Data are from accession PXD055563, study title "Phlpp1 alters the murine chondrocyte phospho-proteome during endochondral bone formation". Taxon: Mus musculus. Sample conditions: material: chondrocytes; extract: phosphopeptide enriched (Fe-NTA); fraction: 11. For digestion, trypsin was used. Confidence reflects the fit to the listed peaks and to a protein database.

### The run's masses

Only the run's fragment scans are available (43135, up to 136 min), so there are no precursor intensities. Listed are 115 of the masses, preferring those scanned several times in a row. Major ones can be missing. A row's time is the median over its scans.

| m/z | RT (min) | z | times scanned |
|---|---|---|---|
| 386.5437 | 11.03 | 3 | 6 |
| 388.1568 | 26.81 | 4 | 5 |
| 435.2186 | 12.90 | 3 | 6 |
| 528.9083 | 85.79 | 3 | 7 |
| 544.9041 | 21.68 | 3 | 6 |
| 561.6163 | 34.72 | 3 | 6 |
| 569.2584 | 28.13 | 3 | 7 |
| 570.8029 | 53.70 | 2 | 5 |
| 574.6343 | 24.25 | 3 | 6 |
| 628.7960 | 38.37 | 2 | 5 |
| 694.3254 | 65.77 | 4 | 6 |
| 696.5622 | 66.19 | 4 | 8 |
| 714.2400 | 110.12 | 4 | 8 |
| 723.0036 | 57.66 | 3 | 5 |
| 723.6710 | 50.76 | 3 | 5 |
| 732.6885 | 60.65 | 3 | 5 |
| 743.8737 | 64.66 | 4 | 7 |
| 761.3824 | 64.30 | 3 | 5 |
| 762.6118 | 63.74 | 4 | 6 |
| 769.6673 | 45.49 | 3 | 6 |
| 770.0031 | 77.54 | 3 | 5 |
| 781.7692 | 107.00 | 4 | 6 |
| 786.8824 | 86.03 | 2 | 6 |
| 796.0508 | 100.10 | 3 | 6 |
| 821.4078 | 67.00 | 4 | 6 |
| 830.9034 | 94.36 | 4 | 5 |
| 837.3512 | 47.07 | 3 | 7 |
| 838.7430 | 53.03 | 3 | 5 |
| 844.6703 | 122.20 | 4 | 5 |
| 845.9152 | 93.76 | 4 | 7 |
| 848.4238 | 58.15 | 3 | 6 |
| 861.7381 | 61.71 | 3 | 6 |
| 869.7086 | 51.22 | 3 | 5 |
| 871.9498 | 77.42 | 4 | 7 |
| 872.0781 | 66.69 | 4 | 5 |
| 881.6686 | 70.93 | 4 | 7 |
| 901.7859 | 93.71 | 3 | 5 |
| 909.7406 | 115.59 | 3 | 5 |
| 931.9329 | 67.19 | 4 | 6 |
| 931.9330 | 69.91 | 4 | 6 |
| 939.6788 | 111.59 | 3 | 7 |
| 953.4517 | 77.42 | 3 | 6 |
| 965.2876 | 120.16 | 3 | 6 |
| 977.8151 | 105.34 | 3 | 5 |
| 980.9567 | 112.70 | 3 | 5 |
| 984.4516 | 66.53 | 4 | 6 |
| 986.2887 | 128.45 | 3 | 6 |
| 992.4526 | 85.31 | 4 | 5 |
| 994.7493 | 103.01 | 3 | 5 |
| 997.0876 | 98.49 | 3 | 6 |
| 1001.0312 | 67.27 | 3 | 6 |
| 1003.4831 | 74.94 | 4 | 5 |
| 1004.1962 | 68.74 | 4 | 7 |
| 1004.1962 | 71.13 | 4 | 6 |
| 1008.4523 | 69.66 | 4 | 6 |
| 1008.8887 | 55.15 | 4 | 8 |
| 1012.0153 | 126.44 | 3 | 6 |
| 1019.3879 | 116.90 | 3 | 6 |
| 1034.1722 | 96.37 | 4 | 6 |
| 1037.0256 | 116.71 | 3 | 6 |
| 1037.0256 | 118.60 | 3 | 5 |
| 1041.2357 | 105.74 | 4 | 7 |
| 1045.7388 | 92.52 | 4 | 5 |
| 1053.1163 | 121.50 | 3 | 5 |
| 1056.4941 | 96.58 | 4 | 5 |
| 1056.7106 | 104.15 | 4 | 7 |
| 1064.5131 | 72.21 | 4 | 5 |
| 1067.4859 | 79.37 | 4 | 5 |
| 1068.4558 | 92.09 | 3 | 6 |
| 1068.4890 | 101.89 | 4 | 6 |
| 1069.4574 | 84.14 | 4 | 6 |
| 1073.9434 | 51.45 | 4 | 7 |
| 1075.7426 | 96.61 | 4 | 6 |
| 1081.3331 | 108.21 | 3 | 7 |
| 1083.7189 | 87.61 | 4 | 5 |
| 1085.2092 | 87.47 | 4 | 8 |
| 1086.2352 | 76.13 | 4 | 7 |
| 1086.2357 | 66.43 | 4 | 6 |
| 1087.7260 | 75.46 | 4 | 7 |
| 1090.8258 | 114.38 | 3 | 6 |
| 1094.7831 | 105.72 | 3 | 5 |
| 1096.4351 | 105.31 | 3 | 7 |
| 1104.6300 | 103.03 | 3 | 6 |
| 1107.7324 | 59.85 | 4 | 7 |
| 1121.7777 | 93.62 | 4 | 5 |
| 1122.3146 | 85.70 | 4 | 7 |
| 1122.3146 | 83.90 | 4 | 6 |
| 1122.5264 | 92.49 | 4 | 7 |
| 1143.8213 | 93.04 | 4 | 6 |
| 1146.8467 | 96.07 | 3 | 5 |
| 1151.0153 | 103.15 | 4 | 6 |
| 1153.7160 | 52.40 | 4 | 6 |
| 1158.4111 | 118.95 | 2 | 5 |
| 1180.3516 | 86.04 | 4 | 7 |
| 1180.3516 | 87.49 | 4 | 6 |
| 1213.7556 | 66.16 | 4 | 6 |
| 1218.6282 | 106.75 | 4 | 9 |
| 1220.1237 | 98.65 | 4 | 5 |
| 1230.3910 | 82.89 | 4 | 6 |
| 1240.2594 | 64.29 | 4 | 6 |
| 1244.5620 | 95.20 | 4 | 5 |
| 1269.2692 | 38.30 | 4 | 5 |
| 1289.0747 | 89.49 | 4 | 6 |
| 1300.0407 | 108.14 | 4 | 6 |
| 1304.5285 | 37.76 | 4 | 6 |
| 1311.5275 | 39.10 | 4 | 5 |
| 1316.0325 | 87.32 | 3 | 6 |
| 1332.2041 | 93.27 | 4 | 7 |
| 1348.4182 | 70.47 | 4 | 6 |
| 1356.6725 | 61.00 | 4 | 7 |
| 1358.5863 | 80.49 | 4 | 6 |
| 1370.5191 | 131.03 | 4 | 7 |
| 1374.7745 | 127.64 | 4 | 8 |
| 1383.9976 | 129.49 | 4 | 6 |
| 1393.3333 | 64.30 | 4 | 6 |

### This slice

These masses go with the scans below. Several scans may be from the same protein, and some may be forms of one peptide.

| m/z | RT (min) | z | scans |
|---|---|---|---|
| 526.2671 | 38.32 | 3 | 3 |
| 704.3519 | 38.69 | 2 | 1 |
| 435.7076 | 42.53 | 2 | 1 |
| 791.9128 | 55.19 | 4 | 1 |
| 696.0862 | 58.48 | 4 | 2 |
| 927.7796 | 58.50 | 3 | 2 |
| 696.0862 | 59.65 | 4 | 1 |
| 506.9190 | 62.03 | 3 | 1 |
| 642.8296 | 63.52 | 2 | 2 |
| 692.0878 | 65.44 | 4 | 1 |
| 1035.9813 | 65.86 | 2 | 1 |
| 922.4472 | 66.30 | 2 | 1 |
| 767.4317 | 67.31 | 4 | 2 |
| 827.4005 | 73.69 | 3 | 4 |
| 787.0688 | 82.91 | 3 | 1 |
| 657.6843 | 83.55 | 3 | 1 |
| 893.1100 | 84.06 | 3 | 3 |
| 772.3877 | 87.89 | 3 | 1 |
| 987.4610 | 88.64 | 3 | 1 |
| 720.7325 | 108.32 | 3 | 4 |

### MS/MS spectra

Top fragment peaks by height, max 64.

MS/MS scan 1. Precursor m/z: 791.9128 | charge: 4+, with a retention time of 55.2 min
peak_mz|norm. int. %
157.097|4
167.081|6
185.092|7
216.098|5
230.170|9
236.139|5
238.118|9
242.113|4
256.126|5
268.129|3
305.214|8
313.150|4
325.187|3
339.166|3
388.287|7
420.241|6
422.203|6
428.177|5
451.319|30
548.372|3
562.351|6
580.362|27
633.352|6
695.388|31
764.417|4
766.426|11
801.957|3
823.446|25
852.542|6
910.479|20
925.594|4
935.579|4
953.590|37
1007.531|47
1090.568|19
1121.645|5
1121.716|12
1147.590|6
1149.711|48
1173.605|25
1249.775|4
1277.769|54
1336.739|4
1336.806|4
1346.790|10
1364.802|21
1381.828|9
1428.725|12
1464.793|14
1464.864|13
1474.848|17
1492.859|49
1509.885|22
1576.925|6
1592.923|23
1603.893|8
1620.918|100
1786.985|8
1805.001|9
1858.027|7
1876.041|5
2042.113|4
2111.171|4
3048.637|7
Proposed peptides:
1) (+304.21)-DK(+304.21)TPVQSQQPSATT(+79.97)PSGADEK(+304.21), 0.95
Protein: 26S proteasome non-ATPase regulatory subunit 2 (Psmd2, Q8VDM4)
Identified fragments:
PS-CO internal 157.097
PS-H2O internal 167.081
PS internal 185.092
QS internal 216.098
PSA-H2O internal 238.118
PSG internal 242.113
PSA internal 256.126
tag ion 305.214
QPS internal 313.150
PVQ internal 325.187
b1 420.241
PSGAD internal 428.177
y1 451.319
y2-H2O 562.351
y2 580.362
y3 695.388
y4 766.426
b9-H2O 2+ 801.957
y5 823.446
b2 852.542
y6 910.479
a3 925.594
b3-H2O 935.579
b3 953.590
y7 1007.531
y8-H3PO4 1090.568
a5 1121.716
b5 1149.711
a6 1249.775
b6 1277.769
a7 1336.806
b7-H2O 1346.790
b7 1364.802
a8 1464.864
b8-H2O 1474.848
b8 1492.859
a9 1592.923
b9-NH3 1603.893
b9 1620.918
b11-H2O 1786.985
b11 1805.001
b12-H2O 1858.027
b12 1876.041

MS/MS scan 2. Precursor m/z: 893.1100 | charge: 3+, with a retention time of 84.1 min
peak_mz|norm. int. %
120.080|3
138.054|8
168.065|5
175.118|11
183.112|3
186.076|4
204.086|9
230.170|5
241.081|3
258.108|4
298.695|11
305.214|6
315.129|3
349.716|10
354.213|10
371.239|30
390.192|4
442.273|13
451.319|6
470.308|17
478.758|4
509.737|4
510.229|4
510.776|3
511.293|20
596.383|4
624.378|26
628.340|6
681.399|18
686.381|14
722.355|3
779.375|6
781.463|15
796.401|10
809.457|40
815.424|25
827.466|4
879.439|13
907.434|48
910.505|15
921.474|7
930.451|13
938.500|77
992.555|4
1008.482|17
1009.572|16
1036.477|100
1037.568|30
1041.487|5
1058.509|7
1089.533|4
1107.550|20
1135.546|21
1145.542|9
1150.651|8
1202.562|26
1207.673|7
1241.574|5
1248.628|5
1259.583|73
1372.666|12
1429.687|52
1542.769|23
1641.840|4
Proposed peptides:
1) (+304.21)-HS(+79.97)LGQEVIGIGGSQDESEVPVR, 0.99
Protein: 182 kDa tankyrase-1-binding protein (Tnks1bp1, P58871)
Identified fragments:
y1 175.118
QE internal 258.108
tag ion 305.214
GQE internal 315.129
y3-NH3 354.213
y3 371.239
b4 2+ 390.192
b1 442.273
y4 470.308
b6-H2O 2+ 509.737
b6-NH3 2+ 510.229
b2-H3PO4 511.293
b3-H3PO4 624.378
b4-H3PO4 681.399
y6 686.381
b3 722.355
b4 779.375
b5-H3PO4 809.457
y7 815.424
a5 879.439
b5 907.434
y8 930.451
b6-H3PO4 938.500
a6 1008.482
b6 1036.477
b7-H3PO4 1037.568
y9-NH3 1041.487
y9 1058.509
a7 1107.550
b7 1135.546
y10 1145.542
b8-H3PO4 1150.651
y11 1202.562
b9-H3PO4 1207.673
y12-H2O 1241.574
b8 1248.628
y12 1259.583
y13 1372.666
y14 1429.687
y15 1542.769
y16 1641.840

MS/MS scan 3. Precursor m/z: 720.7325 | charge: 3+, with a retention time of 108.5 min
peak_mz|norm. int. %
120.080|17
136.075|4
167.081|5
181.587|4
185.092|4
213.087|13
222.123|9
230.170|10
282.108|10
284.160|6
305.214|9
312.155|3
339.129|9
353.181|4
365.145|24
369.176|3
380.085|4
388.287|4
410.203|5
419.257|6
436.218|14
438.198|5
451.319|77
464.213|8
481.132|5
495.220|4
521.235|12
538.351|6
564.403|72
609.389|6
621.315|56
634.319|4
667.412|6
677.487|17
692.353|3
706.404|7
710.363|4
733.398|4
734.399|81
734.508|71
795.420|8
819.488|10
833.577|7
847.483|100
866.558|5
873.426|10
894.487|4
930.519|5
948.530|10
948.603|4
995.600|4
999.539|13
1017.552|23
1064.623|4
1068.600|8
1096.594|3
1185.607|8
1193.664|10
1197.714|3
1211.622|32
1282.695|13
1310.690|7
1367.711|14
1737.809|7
Proposed peptides:
1) (+304.21)-NSDLLTS(+79.97)PDVGLLK(+304.21), 0.98
Protein: Transcription factor Jun (Jun, P05627)
Identified fragments:
PD-CO internal 185.092
PD internal 213.087
tag ion 305.214
PDV internal 312.155
PDVG internal 369.176
S(+79.97)PD internal 380.085
b1 419.257
y1 451.319
TS(+79.97)PD internal 481.132
LLTS(+79.97) internal 495.220
y2 564.403
b3 621.315
y3 677.487
a4 706.404
b4 734.399
y4 734.508
a5 819.488
y5 833.577
b5 847.483
b6-H2O 930.519
b6 948.530
y6 948.603
b7-H3PO4 1017.552

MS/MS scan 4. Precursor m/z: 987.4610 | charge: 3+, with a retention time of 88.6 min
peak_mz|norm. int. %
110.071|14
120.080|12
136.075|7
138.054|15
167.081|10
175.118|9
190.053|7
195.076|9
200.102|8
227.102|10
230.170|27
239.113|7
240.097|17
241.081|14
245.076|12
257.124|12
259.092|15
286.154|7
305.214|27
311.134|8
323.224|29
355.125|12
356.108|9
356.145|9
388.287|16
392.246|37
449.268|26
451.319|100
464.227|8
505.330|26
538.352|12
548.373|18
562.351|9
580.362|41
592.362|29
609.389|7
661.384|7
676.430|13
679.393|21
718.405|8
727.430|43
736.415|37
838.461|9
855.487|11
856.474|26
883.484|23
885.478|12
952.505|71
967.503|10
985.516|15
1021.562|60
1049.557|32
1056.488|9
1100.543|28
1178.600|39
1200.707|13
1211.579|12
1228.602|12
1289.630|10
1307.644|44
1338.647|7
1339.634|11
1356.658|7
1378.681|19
Proposed peptides:
1) (+304.21)-SLSSGFS(+79.97)PEEAQQQDEEFEK(+304.21), 0.99
Protein: 182 kDa tankyrase-1-binding protein (Tnks1bp1, P58871)
Identified fragments:
immonium F 120.080
AQ internal 200.102
PE internal 227.102
EE-H2O internal 241.081
DE internal 245.076
QQ internal 257.124
EE internal 259.092
tag ion 305.214
PEE internal 356.145
b1 392.246
y1 451.319
b2 505.330
y2-H2O 562.351
y2 580.362
b3 592.362
b4-H2O 661.384
b4 679.393
b5-H2O 718.405
y3 727.430
b5 736.415
y4-H2O 838.461
a6 855.487
y4 856.474
b6 883.484
b7-H3PO4 952.505
y5-H2O 967.503
y5 985.516
b8-H3PO4 1049.557
y6 1100.543
b9-H3PO4 1178.600
y7-NH3 1211.579
y7 1228.602
b10-H3PO4 1307.644
y8-H2O 1338.647
y8-NH3 1339.634
y8 1356.658
b11-H3PO4 1378.681

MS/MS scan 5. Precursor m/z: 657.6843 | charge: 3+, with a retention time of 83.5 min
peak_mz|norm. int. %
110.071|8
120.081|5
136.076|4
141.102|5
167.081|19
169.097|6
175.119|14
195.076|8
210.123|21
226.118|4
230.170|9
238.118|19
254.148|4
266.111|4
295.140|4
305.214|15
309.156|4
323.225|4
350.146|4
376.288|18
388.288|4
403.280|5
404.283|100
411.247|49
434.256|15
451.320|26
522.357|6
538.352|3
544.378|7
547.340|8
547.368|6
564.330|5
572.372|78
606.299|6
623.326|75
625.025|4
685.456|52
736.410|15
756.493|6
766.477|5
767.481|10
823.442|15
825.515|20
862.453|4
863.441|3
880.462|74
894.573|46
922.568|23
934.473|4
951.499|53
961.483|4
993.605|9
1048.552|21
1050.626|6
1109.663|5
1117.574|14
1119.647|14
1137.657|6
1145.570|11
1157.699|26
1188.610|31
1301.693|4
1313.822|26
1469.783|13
Proposed peptides:
1) (+304.21)-VPALAS(+79.97)PAGSLPDHVR, 0.99
Protein: DNA (cytosine-5)-methyltransferase 1 (Dnmt1, P13864)
Identified fragments:
immonium H 110.071
PA-CO internal 141.102
PA internal 169.097
y1 175.119
PAG internal 226.118
tag ion 305.214
PDH internal 350.146
a1 376.288
b1 404.283
y3 411.247
a3 544.378
b3 572.372
y5-NH3 606.299
y5 623.326
precursor-H3PO4 3+ 625.025
b4 685.456
y6 736.410
b5 756.493
y7 823.442
b6-H3PO4 825.515
y8-H2O 862.453
y8-NH3 863.441
y8 880.462
b7-H3PO4 922.568
y9-NH3 934.473
y9 951.499
b8-H3PO4 993.605
y10 1048.552
b9-H3PO4 1050.626
y11-H3PO4 1117.574
b10-H3PO4 1137.657
y12-H3PO4 1188.610
y13-H3PO4 1301.693
y15-H3PO4 1469.783

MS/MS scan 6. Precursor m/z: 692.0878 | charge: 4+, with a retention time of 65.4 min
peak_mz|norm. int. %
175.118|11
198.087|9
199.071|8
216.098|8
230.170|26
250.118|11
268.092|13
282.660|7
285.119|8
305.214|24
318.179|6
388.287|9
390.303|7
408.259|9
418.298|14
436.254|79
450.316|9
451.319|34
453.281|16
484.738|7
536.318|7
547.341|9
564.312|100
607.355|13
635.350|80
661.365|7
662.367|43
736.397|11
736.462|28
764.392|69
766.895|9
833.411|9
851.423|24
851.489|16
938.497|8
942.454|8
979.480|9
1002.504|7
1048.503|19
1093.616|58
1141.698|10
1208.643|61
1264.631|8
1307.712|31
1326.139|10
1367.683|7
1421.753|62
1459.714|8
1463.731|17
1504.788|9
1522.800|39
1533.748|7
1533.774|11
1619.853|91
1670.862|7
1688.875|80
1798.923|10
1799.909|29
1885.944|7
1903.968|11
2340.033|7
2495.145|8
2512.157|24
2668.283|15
Proposed peptides:
1) (+304.21)-MQAESQS(+79.97)PTNVDLEDK(+304.21)ER, 0.98
Protein: 182 kDa tankyrase-1-binding protein (Tnks1bp1, P58871)
Identified fragments:
y1 175.118
SQ-H2O internal 198.087
SQ internal 216.098
tag ion 305.214
a1 408.259
b1 436.254
a2 536.318
b2 564.312
a3 607.355
b3 635.350
a4 736.397
y3 736.462
b4 764.392
b5-H2O 833.411
b5 851.423
y4 851.489
b6 979.480
b7-H3PO4 1048.503
y6 1093.616
y7 1208.643
y8 1307.712
y9 1421.753
b11-H3PO4 1459.714
y10-H2O 1504.788
y10 1522.800
y11 1619.853
y12-H3PO4 1688.875
y14-H3PO4 1903.968

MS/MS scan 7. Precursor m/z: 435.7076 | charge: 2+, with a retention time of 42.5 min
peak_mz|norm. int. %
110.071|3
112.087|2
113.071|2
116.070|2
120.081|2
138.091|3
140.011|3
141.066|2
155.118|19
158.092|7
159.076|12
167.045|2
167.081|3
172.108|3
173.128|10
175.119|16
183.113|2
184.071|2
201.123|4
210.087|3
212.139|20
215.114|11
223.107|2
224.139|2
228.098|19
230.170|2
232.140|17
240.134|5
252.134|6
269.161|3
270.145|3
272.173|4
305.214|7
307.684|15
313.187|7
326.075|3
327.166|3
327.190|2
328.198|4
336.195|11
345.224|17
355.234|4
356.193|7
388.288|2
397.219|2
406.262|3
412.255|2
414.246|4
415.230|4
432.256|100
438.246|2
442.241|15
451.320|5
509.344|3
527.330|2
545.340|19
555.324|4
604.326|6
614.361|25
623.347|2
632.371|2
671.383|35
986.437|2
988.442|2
Proposed peptides: unassigned

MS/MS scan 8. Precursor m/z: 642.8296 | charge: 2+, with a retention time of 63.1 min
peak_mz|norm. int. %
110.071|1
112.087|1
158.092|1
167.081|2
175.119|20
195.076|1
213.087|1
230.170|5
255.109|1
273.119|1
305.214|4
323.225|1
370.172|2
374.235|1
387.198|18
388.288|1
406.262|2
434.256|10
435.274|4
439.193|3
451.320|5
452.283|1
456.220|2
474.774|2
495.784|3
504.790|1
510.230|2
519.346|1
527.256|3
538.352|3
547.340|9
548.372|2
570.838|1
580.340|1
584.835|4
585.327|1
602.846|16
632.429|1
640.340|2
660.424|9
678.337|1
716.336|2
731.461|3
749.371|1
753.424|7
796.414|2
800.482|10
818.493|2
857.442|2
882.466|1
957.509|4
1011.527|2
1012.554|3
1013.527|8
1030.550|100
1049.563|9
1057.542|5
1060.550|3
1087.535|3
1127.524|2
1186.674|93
Proposed peptides:
1) (+304.21)-EILAS(+79.97)PDR, 0.99
Protein: 182 kDa tankyrase-1-binding protein (Tnks1bp1, P58871)
Identified fragments:
immonium R-NH3 112.087
y1-NH3 158.092
y1 175.119
y2-NH3 273.119
tag ion 305.214
y3-NH3 370.172
y3 387.198
a1 406.262
b1 434.256
y4-H3PO4 456.220
a2 519.346
y5-H3PO4 527.256
b2 547.340
a3 632.429
y6-H3PO4 640.340
b3 660.424
b4 731.461
y7-H3PO4 753.424
b5-H3PO4 800.482
b7-H3PO4 1012.554

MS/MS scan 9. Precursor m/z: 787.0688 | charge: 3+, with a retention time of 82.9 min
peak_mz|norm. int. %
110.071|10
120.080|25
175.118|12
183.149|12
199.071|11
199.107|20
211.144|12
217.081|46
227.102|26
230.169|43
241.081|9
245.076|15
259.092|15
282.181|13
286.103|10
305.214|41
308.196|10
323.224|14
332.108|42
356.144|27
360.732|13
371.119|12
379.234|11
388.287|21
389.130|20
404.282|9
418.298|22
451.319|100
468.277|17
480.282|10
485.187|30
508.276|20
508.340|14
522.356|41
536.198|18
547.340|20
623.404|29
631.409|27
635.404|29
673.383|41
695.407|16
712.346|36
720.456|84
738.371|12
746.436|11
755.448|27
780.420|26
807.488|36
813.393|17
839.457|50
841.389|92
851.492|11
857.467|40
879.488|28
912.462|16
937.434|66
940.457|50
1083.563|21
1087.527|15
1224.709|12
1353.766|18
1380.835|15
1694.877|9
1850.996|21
Proposed peptides:
1) (+304.21)-LEGS(+79.97)PSPEEELSPTAK(+304.21), 0.98
Protein: Uncharacterized protein KIAA0232 (Kiaa0232, Q80U59)
Identified fragments:
tag ion 305.214
PEE internal 356.144
y4 2+ 360.732
b1 418.298
y1 451.319
PEEE internal 485.187
y2 522.356
b2 547.340
y3 623.404
b4-H3PO4 673.383
y4 720.456
y5 807.488
b6-H3PO4 857.467
b6-H2O 937.434
b8-H3PO4 1083.563

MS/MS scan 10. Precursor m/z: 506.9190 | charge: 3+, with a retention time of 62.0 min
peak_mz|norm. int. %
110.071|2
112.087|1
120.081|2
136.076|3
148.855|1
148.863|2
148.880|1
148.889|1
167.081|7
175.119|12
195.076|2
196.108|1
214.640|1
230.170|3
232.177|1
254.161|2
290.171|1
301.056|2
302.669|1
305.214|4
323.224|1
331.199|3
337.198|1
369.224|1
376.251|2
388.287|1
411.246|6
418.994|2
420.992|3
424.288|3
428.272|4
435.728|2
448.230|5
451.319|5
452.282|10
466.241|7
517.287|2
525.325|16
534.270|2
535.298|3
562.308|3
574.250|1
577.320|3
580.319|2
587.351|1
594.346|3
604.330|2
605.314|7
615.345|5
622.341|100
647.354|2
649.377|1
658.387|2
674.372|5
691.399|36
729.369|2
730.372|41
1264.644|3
Proposed peptides:
1) (+304.21)-FYDPS(+79.97)PPRR, 0.99
Protein: Girdin (Ccdc88a, Q5SNZ0)
Identified fragments:
immonium R-NH3 112.087
immonium F 120.081
immonium Y 136.076
y1 175.119
y3 2+ 214.640
PR internal 254.161
tag ion 305.214
y3-NH3 411.246
a1 424.288
y3 428.272
b1 452.282
y4 525.325
a2 587.351
y5-H3PO4 594.346
b2 615.345
y6-H3PO4 691.399
b3 730.372

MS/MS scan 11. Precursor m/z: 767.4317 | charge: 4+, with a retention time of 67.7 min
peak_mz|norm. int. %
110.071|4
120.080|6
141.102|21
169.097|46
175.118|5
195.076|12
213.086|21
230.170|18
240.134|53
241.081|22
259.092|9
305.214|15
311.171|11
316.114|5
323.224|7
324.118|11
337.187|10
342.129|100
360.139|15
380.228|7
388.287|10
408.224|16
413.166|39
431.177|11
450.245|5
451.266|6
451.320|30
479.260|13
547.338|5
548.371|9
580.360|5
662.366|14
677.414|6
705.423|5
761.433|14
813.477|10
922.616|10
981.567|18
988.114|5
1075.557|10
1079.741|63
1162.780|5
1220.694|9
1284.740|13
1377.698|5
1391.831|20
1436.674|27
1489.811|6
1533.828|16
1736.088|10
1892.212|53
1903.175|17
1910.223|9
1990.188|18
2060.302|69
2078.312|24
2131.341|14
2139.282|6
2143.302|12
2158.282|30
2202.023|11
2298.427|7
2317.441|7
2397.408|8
Proposed peptides:
1) (+42.01)-SETAPAAPAAPAPAEK(+304.21)T(+79.97)PVK(+304.21)K(+304.21), 0.99
Protein: Histone H1.4 (H1-4, P43274)
Identified fragments:
AP-CO internal 141.102
AP internal 169.097
APA internal 240.134
b2-H2O 241.081
b2 259.092
tag ion 305.214
APAA internal 311.171
PAAP internal 337.187
b3-H2O 342.129
b3 360.139
PAAPA internal 408.224
b4-H2O 413.166
b4 431.177
y1 451.320
PAAPAA internal 479.260
y4 1079.741
y5-H3PO4 1162.780
y9-H3PO4 1892.212
y9 1990.188
y11-H3PO4 2060.302
y12-H3PO4 2131.341
y11 2158.282
y14 2397.408

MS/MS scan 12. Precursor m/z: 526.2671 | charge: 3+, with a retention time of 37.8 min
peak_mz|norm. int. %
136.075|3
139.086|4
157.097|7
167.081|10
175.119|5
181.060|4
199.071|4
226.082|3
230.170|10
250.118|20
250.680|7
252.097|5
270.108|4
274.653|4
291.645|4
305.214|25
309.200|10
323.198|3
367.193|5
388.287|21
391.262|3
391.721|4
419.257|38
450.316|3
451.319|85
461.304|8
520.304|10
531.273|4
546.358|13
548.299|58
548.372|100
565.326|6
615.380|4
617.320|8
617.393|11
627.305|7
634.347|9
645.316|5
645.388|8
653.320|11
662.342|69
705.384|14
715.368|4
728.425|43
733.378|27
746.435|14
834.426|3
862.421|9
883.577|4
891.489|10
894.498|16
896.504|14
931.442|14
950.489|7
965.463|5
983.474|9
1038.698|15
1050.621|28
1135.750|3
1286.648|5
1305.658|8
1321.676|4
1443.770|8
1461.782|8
Proposed peptides:
1) (+304.21)-NENAES(+79.97)PK(+304.21), 0.99
Protein: RNA-binding protein 28 (Rbm28, Q8CGC6)
Identified fragments:
tag ion 305.214
y3-H3PO4 2+ 309.200
a1 391.262
b1 419.257
y1 451.319
a2 520.304
b2-NH3 531.273
b2 548.299
y2 548.372
y3-H3PO4 617.393
a3 634.347
b3-NH3 645.316
b3 662.342
a4 705.384
y3 715.368
b4 733.378
y4-H3PO4 746.435
a5 834.426
b5 862.421
b6-H3PO4 931.442

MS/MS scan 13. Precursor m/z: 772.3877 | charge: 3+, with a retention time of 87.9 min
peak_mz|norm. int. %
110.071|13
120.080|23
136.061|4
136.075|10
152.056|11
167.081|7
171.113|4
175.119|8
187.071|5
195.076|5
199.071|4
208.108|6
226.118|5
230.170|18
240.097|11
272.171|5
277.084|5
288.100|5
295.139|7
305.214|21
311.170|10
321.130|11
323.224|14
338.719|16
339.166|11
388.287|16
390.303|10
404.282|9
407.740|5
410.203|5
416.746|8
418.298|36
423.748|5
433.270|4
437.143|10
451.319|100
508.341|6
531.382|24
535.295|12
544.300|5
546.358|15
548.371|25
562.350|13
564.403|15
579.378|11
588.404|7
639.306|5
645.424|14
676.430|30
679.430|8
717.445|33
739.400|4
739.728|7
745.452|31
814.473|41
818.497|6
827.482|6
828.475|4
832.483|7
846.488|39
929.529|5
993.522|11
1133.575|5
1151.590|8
Proposed peptides:
1) (+304.21)-ILGEEM(+15.99)GTFSSS(+79.97)PQK(+304.21), 0.90
2) (+304.21)-ILGEEM(+15.99)GTFSS(+79.97)SPQK(+304.21), 0.05
Protein: Serine/threonine-protein kinase TAO2 (Taok2, Q6ZQ29)
Identified fragments (first sequence):
immonium F 120.080
LG internal 171.113
GE internal 187.071
PQ internal 226.118
EM(+15.99) internal 277.084
tag ion 305.214
y3 2+ 338.719
a1 390.303
y5-H3PO4 2+ 416.746
b1 418.298
y1 451.319
b2 531.382
y2-NH3 562.350
y2 579.378
b3 588.404
y3 676.430
b4 717.445
precursor-H3PO4 3+ 739.728
y4-H3PO4 745.452
a5 818.497
b5-H2O 828.475
y5-H3PO4 832.483
b5 846.488
b6-CH4SO 929.529
b6 993.522
b8-H2O 1133.575
b8 1151.590

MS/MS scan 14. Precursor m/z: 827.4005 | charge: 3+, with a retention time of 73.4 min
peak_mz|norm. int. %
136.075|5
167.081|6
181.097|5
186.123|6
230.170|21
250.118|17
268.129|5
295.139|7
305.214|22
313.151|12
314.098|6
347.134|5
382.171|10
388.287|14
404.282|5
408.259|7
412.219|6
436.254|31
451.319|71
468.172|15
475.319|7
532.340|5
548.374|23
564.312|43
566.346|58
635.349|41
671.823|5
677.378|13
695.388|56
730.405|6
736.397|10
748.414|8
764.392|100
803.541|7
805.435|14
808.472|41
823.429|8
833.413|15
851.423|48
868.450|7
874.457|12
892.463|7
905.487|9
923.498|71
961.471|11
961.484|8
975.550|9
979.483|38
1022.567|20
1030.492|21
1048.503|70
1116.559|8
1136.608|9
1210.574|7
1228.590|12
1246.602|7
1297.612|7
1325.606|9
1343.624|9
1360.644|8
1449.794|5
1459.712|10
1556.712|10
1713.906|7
Against scan 6, the neutral mass is about 285.14 Da lighter. Recurring here: scan 6's b1, b2, b3, b4, b5 and b6. Moved by the same mass: scan 6's y3 to 451.319 (y1 here), y4 to 566.346 (y2 here), y6 to 808.472 (y4 here), y7 to 923.498 (y5 here), y8 to 1022.567 (y6 here).
Proposed peptides:
1) (+304.21)-MQAESQS(+79.97)PTNVDLEDK(+304.21), 0.95
Protein: 182 kDa tankyrase-1-binding protein (Tnks1bp1, P58871)
Identified fragments:
PTN-H2O internal 295.139
tag ion 305.214
PTN internal 313.151
a1 408.259
PTNV internal 412.219
b1 436.254
y1 451.319
b2 564.312
y2 566.346
b3 635.349
y3-H2O 677.378
y3 695.388
a4 736.397
b4 764.392
y4 808.472
a5 823.429
b5-H2O 833.413
b5 851.423
y5-H2O 905.487
y5 923.498
b6-H2O 961.471
b6 979.483
y6 1022.567
b7-H3PO4 1048.503
y7 1136.608
b9-H3PO4 1246.602
b10-H3PO4 1360.644
b11-H3PO4 1459.712

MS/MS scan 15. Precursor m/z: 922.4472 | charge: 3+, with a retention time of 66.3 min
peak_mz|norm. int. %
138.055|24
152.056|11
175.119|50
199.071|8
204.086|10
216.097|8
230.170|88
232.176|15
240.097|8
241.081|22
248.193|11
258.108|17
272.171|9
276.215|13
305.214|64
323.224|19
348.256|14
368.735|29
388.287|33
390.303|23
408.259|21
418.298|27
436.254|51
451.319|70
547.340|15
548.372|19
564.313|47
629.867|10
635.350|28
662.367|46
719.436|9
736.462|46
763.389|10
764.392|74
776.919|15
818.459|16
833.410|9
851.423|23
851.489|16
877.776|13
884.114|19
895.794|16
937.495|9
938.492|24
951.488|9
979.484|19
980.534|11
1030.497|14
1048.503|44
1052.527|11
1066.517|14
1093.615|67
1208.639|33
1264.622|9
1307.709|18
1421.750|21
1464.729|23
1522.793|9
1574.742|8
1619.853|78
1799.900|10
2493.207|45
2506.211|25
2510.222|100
The same neutral mass as scan 6, at another charge. The peaks in common include that scan's y3, y4, y6, y7, y8, y9, y10 and y11.
Proposed peptides:
1) (+304.21)-MQAESQS(+79.97)PTNVDLEDK(+304.21)ER, 0.98
Protein: 182 kDa tankyrase-1-binding protein (Tnks1bp1, P58871)
Identified fragments:
y1 175.119
SQ internal 216.097
tag ion 305.214
y3 2+ 368.735
a1 408.259
b1 436.254
b2 564.313
b3 635.350
y3-NH3 719.436
y3 736.462
b4 764.392
b5-H2O 833.410
b5 851.423
y4 851.489
a6 951.488
b6 979.484
y5 980.534
b7-H3PO4 1048.503
y16-H3PO4 2+ 1052.527
y6 1093.615
y7 1208.639
y8 1307.709
y9 1421.750
y10 1522.793
b12-H3PO4 1574.742
y11 1619.853

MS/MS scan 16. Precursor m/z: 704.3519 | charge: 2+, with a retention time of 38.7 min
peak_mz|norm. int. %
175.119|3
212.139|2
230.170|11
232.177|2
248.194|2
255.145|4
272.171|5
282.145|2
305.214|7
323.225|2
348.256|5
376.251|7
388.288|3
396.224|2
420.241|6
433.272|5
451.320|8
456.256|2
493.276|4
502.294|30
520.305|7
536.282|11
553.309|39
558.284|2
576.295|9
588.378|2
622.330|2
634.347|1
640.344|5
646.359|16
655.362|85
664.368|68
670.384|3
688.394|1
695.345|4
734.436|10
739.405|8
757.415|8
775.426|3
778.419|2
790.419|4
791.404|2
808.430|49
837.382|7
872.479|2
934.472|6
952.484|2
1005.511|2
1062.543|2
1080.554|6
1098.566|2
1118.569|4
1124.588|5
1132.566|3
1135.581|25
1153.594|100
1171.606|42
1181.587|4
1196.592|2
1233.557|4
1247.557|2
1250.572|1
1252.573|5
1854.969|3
Proposed peptides:
1) (+304.21)-AGS(+79.97)PASPPSPR, 0.99
Protein: U7 snRNA-associated Sm-like protein LSm11 (Lsm11, Q8BUV6)
Identified fragments:
y1 175.119
y2-NH3 255.145
y2 272.171
SPP internal 282.145
tag ion 305.214
a1 348.256
b1 376.251
b2 433.272
y4 456.256
b3-H3PO4 502.294
y5-NH3 536.282
y5 553.309
y6-H2O 622.330
y6 640.344
precursor-H3PO4 2+ 655.362
b5-H3PO4 670.384
precursor-H2O 2+ 695.345
b6-H3PO4 757.415
y8-H2O 790.419
y8-NH3 791.404
y8 808.430
b6-H2O 837.382
y10-H3PO4 934.472

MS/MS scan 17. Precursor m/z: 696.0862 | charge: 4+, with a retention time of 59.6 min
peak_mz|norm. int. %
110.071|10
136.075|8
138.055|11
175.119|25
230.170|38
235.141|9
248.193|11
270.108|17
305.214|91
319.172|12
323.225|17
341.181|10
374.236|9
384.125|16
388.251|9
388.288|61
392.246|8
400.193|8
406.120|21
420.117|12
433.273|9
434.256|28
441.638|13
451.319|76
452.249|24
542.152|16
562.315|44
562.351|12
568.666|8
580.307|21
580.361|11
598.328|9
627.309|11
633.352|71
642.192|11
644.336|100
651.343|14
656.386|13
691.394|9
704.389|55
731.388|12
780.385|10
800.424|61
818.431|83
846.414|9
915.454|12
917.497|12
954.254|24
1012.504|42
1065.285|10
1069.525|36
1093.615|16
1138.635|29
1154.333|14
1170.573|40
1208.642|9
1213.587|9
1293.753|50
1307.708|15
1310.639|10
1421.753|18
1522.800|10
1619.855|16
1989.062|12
Proposed peptides:
1) (+304.21)-M(+15.99)QAESQS(+79.97)PTNVDLEDK(+304.21)ER, 0.50
2) (+304.21)-M(+15.99)QAES(+79.97)QSPTNVDLEDK(+304.21)ER, 0.40
Protein: 182 kDa tankyrase-1-binding protein (Tnks1bp1, P58871)
Identified fragments (first sequence):
y1 175.119
tag ion 305.214
b1 452.249
b2 580.307
b3 651.343
b4 780.385
y6 1093.615
y7 1208.642
y8 1307.708
y9 1421.753
y10 1522.800
y11 1619.855

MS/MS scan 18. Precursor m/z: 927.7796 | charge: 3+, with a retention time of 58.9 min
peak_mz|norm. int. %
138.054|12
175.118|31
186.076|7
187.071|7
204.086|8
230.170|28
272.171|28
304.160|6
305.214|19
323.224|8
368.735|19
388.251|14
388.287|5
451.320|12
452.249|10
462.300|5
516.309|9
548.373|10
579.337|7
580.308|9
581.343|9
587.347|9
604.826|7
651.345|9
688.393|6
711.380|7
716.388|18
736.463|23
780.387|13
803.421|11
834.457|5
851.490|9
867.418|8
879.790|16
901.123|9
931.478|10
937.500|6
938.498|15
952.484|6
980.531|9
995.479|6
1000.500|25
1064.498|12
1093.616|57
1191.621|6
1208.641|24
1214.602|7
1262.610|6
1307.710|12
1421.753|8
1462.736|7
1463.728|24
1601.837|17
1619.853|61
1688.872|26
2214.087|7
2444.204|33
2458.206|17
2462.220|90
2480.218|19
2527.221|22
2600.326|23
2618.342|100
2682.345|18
Against scan 6, the neutral mass is about 15.99 Da heavier. The peaks in common include scan 6's y1, y3, y4, y6, y7, y8, y9 and y11. Shifted by that mass: that scan's b1 to 452.249, b2 to 580.308, b3 to 651.345, b4 to 780.387, b5 to 867.418.
Proposed peptides:
1) (+304.21)-M(+15.99)QAESQS(+79.97)PTNVDLEDK(+304.21)ER, 0.98
Protein: 182 kDa tankyrase-1-binding protein (Tnks1bp1, P58871)
Identified fragments:
y1 175.118
y2 304.160
tag ion 305.214
y3 2+ 368.735
b1 452.249
b2-CH4SO 516.309
b2 580.308
b3-CH4SO 587.347
y7 2+ 604.826
b3 651.345
y9 2+ 711.380
b4-CH4SO 716.388
y3 736.463
b4 780.387
b5-CH4SO 803.421
y4-NH3 834.457
y4 851.490
b5 867.418
b6-CH4SO 931.478
y14-H3PO4 2+ 952.484
y5 980.531
b6 995.479
b7-H3PO4 1064.498
y6 1093.616
y7-NH3 1191.621
y7 1208.641
y8 1307.710
y9 1421.753
y11-H2O 1601.837
y11 1619.853
y12-H3PO4 1688.872

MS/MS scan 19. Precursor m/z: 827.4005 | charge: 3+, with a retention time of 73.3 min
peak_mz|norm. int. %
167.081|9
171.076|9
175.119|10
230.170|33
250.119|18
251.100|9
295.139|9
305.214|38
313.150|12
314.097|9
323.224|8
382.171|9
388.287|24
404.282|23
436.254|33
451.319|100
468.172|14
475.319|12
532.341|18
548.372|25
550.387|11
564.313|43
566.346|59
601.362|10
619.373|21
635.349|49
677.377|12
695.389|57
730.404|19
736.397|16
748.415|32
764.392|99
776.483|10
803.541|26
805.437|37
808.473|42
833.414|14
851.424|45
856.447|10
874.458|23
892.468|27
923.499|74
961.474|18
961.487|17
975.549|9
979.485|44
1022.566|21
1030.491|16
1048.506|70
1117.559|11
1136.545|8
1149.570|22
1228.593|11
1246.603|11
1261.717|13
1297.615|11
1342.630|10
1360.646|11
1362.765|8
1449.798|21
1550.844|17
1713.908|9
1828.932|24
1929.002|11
The same precursor as scan 14 and at about the same time. Recurring here: scan 14's b5, b6, y1, y2, y3, y4, y5 and y6.
Proposed peptides:
1) (+304.21)-MQAESQS(+79.97)PTNVDLEDK(+304.21), 0.95
Protein: 182 kDa tankyrase-1-binding protein (Tnks1bp1, P58871)
Identified fragments:
PTN-H2O internal 295.139
tag ion 305.214
PTN internal 313.150
b1 436.254
y1 451.319
b2 564.313
y2 566.346
b3 635.349
y3-H2O 677.377
y3 695.389
a4 736.397
b4 764.392
y4 808.473
b5-H2O 833.414
b5 851.424
y5 923.499
b6-H2O 961.474
b6 979.485
y6 1022.566
b7-H3PO4 1048.506
b9-H3PO4 1246.603
b10-H3PO4 1360.646

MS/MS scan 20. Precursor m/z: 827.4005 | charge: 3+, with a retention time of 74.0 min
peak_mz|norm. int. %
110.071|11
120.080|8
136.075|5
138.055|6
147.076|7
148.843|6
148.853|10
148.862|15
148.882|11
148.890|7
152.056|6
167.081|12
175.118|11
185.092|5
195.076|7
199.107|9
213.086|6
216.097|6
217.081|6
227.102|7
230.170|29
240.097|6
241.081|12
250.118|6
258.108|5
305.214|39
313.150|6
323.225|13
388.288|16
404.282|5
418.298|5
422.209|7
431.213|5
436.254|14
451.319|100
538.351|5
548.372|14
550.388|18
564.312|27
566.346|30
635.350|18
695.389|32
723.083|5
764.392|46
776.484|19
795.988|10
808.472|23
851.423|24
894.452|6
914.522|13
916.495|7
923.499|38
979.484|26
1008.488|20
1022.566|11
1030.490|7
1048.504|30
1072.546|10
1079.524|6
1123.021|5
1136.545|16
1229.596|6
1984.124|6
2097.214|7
Same precursor as scan 14. The peaks in common include scan 14's b5, b6, y1, y2, y3, y4, y5 and y6.
Proposed peptides:
1) (+304.21)-MQAESQS(+79.97)PTNVDLEDK(+304.21), 0.95
Protein: 182 kDa tankyrase-1-binding protein (Tnks1bp1, P58871)
Identified fragments:
PT internal 199.107
SQ internal 216.097
ES internal 217.081
tag ion 305.214
PTN internal 313.150
b1 436.254
y1 451.319
b2 564.312
y2 566.346
b3 635.350
y3 695.389
b4 764.392
y4 808.472
b5 851.423
y5 923.499
b6 979.484
y6 1022.566
b7-H3PO4 1048.504

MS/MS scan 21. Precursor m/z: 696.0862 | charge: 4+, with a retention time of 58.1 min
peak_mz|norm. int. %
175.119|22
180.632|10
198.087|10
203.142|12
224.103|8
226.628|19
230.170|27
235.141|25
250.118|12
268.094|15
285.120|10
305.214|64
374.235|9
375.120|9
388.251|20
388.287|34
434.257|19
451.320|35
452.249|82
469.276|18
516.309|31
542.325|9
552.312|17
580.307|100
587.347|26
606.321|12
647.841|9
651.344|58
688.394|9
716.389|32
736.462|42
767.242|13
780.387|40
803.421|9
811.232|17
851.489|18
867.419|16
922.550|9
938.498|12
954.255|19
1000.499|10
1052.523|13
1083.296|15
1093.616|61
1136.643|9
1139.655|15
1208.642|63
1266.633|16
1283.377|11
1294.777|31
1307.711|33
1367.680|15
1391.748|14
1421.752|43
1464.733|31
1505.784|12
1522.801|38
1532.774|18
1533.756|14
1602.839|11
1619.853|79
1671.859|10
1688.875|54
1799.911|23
Same neutral mass as scan 18, at another charge. Shared peaks include that scan's y1, y3, y4, y6, y7, y8, y9 and y11.
Proposed peptides:
1) (+304.21)-M(+15.99)QAESQS(+79.97)PTNVDLEDK(+304.21)ER, 0.98
Protein: 182 kDa tankyrase-1-binding protein (Tnks1bp1, P58871)
Identified fragments:
y1 175.119
tag ion 305.214
b1 452.249
b2-CH4SO 516.309
a2 552.312
b2 580.307
b3-CH4SO 587.347
b3 651.344
b4-CH4SO 716.389
y3 736.462
b4 780.387
b5-CH4SO 803.421
y4 851.489
b5 867.419
y16-H3PO4 2+ 1052.523
y6 1093.616
y7 1208.642
y8 1307.711
y9 1421.752
y10-NH3 1505.784
y10 1522.801
y11-NH3 1602.839
y11 1619.853
y12-H3PO4 1688.875

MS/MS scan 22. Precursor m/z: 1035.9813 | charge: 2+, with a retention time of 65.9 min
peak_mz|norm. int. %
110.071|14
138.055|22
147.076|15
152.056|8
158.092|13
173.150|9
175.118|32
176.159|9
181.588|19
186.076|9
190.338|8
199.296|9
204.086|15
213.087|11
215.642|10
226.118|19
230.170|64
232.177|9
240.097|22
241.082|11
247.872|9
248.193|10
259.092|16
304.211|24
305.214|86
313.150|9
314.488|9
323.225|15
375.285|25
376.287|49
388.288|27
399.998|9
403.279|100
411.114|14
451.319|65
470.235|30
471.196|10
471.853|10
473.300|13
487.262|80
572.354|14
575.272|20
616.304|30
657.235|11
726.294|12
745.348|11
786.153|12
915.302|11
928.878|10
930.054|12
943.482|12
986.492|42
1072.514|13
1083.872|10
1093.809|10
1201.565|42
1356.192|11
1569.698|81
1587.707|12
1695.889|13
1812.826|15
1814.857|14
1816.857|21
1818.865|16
Proposed peptides:
1) (+304.21)-VPSS(+79.97)DEEVVEEPQSR, 0.50
2) (+304.21)-VPS(+79.97)SDEEVVEEPQSR, 0.50
Protein: 182 kDa tankyrase-1-binding protein (Tnks1bp1, P58871)
Identified fragments (first sequence):
y1-NH3 158.092
y1 175.118
tag ion 305.214
PQS internal 313.150
a1 376.287
y4-NH3 470.235
y4 487.262
y5 616.304
y6 745.348
y8 943.482
y9 1072.514
y10 1201.565
y14-H3PO4 1569.698

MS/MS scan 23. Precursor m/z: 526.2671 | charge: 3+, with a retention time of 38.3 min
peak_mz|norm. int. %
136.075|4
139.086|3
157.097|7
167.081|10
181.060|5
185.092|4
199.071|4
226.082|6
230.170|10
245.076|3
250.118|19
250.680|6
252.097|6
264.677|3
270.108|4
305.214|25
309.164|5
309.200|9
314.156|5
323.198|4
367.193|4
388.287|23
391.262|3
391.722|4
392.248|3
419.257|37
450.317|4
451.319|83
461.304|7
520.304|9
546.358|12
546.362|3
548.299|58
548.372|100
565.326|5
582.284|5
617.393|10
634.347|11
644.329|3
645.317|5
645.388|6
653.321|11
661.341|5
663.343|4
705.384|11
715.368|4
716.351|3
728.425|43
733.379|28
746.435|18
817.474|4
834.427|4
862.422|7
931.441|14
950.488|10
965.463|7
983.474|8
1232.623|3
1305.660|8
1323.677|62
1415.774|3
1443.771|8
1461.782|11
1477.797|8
The same precursor as scan 12. The peaks in common include that scan's b1, b2, b4, b5, y1, y2 and y3.
Proposed peptides:
1) (+304.21)-NENAES(+79.97)PK(+304.21), 0.99
Protein: RNA-binding protein 28 (Rbm28, Q8CGC6)
Identified fragments:
tag ion 305.214
y3-H3PO4 2+ 309.200
a1 391.262
b1 419.257
y1 451.319
a2 520.304
b2 548.299
y2 548.372
y3-H3PO4 617.393
a3 634.347
b3-H2O 644.329
b3-NH3 645.317
a4 705.384
y3 715.368
b4-NH3 716.351
b4 733.379
y4-H3PO4 746.435
y5-H3PO4 817.474
a5 834.427
b5 862.422
b6-H3PO4 931.441

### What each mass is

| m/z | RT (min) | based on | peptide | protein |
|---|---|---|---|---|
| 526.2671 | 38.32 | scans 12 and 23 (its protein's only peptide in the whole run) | (+304.21)-NENAES(+79.97)PK(+304.21) | Rbm28 (rests on one peptide) |
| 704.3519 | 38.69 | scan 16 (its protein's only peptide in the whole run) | (+304.21)-AGS(+79.97)PASPPSPR | Lsm11 (rests on one peptide) |
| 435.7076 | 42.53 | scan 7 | unknown | - |
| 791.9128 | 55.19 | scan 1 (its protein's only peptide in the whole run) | (+304.21)-DK(+304.21)TPVQSQQPSATT(+79.97)PSGADEK(+304.21) | Psmd2 (rests on one peptide) |
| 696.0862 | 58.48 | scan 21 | (+304.21)-M(+15.99)QAESQS(+79.97)PTNVDLEDK(+304.21)ER | Tnks1bp1 |
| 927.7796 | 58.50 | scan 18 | (+304.21)-M(+15.99)QAESQS(+79.97)PTNVDLEDK(+304.21)ER | Tnks1bp1 |
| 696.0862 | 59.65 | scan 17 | (+304.21)-M(+15.99)QAESQS(+79.97)PTNVDLEDK(+304.21)ER (site uncertain) | Tnks1bp1 |
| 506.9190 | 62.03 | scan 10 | (+304.21)-FYDPS(+79.97)PPRR | Ccdc88a |
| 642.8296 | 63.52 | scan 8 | (+304.21)-EILAS(+79.97)PDR | Tnks1bp1 |
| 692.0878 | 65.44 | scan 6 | (+304.21)-MQAESQS(+79.97)PTNVDLEDK(+304.21)ER | Tnks1bp1 |
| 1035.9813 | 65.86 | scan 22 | (+304.21)-VPSS(+79.97)DEEVVEEPQSR (site uncertain) | Tnks1bp1 |
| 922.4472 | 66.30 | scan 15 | (+304.21)-MQAESQS(+79.97)PTNVDLEDK(+304.21)ER | Tnks1bp1 |
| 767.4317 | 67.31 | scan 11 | (+42.01)-SETAPAAPAAPAPAEK(+304.21)T(+79.97)PVK(+304.21)K(+304.21) | H1-4 |
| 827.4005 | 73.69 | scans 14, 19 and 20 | (+304.21)-MQAESQS(+79.97)PTNVDLEDK(+304.21) | Tnks1bp1 |
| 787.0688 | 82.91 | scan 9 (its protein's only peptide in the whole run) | (+304.21)-LEGS(+79.97)PSPEEELSPTAK(+304.21) | Kiaa0232 (rests on one peptide) |
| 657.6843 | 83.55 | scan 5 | (+304.21)-VPALAS(+79.97)PAGSLPDHVR | Dnmt1 |
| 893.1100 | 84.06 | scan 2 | (+304.21)-HS(+79.97)LGQEVIGIGGSQDESEVPVR | Tnks1bp1 |
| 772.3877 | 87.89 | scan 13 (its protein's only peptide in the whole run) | (+304.21)-ILGEEM(+15.99)GTFSSS(+79.97)PQK(+304.21) (site uncertain) | Taok2 (rests on one peptide) |
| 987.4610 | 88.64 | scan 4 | (+304.21)-SLSSGFS(+79.97)PEEAQQQDEEFEK(+304.21) | Tnks1bp1 |
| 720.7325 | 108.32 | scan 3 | (+304.21)-NSDLLTS(+79.97)PDVGLLK(+304.21) | Jun |

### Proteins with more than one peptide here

- Scans 2, 4, 6, 8, 14, 15, 17, 18, 19, 20, 21 and 22: 6 peptides of 182 kDa tankyrase-1-binding protein (Tnks1bp1, P58871). These scans cover residues 174-181, 795-816, 974-993, 1057-1074 and 1609-1623 of its 1720 residues.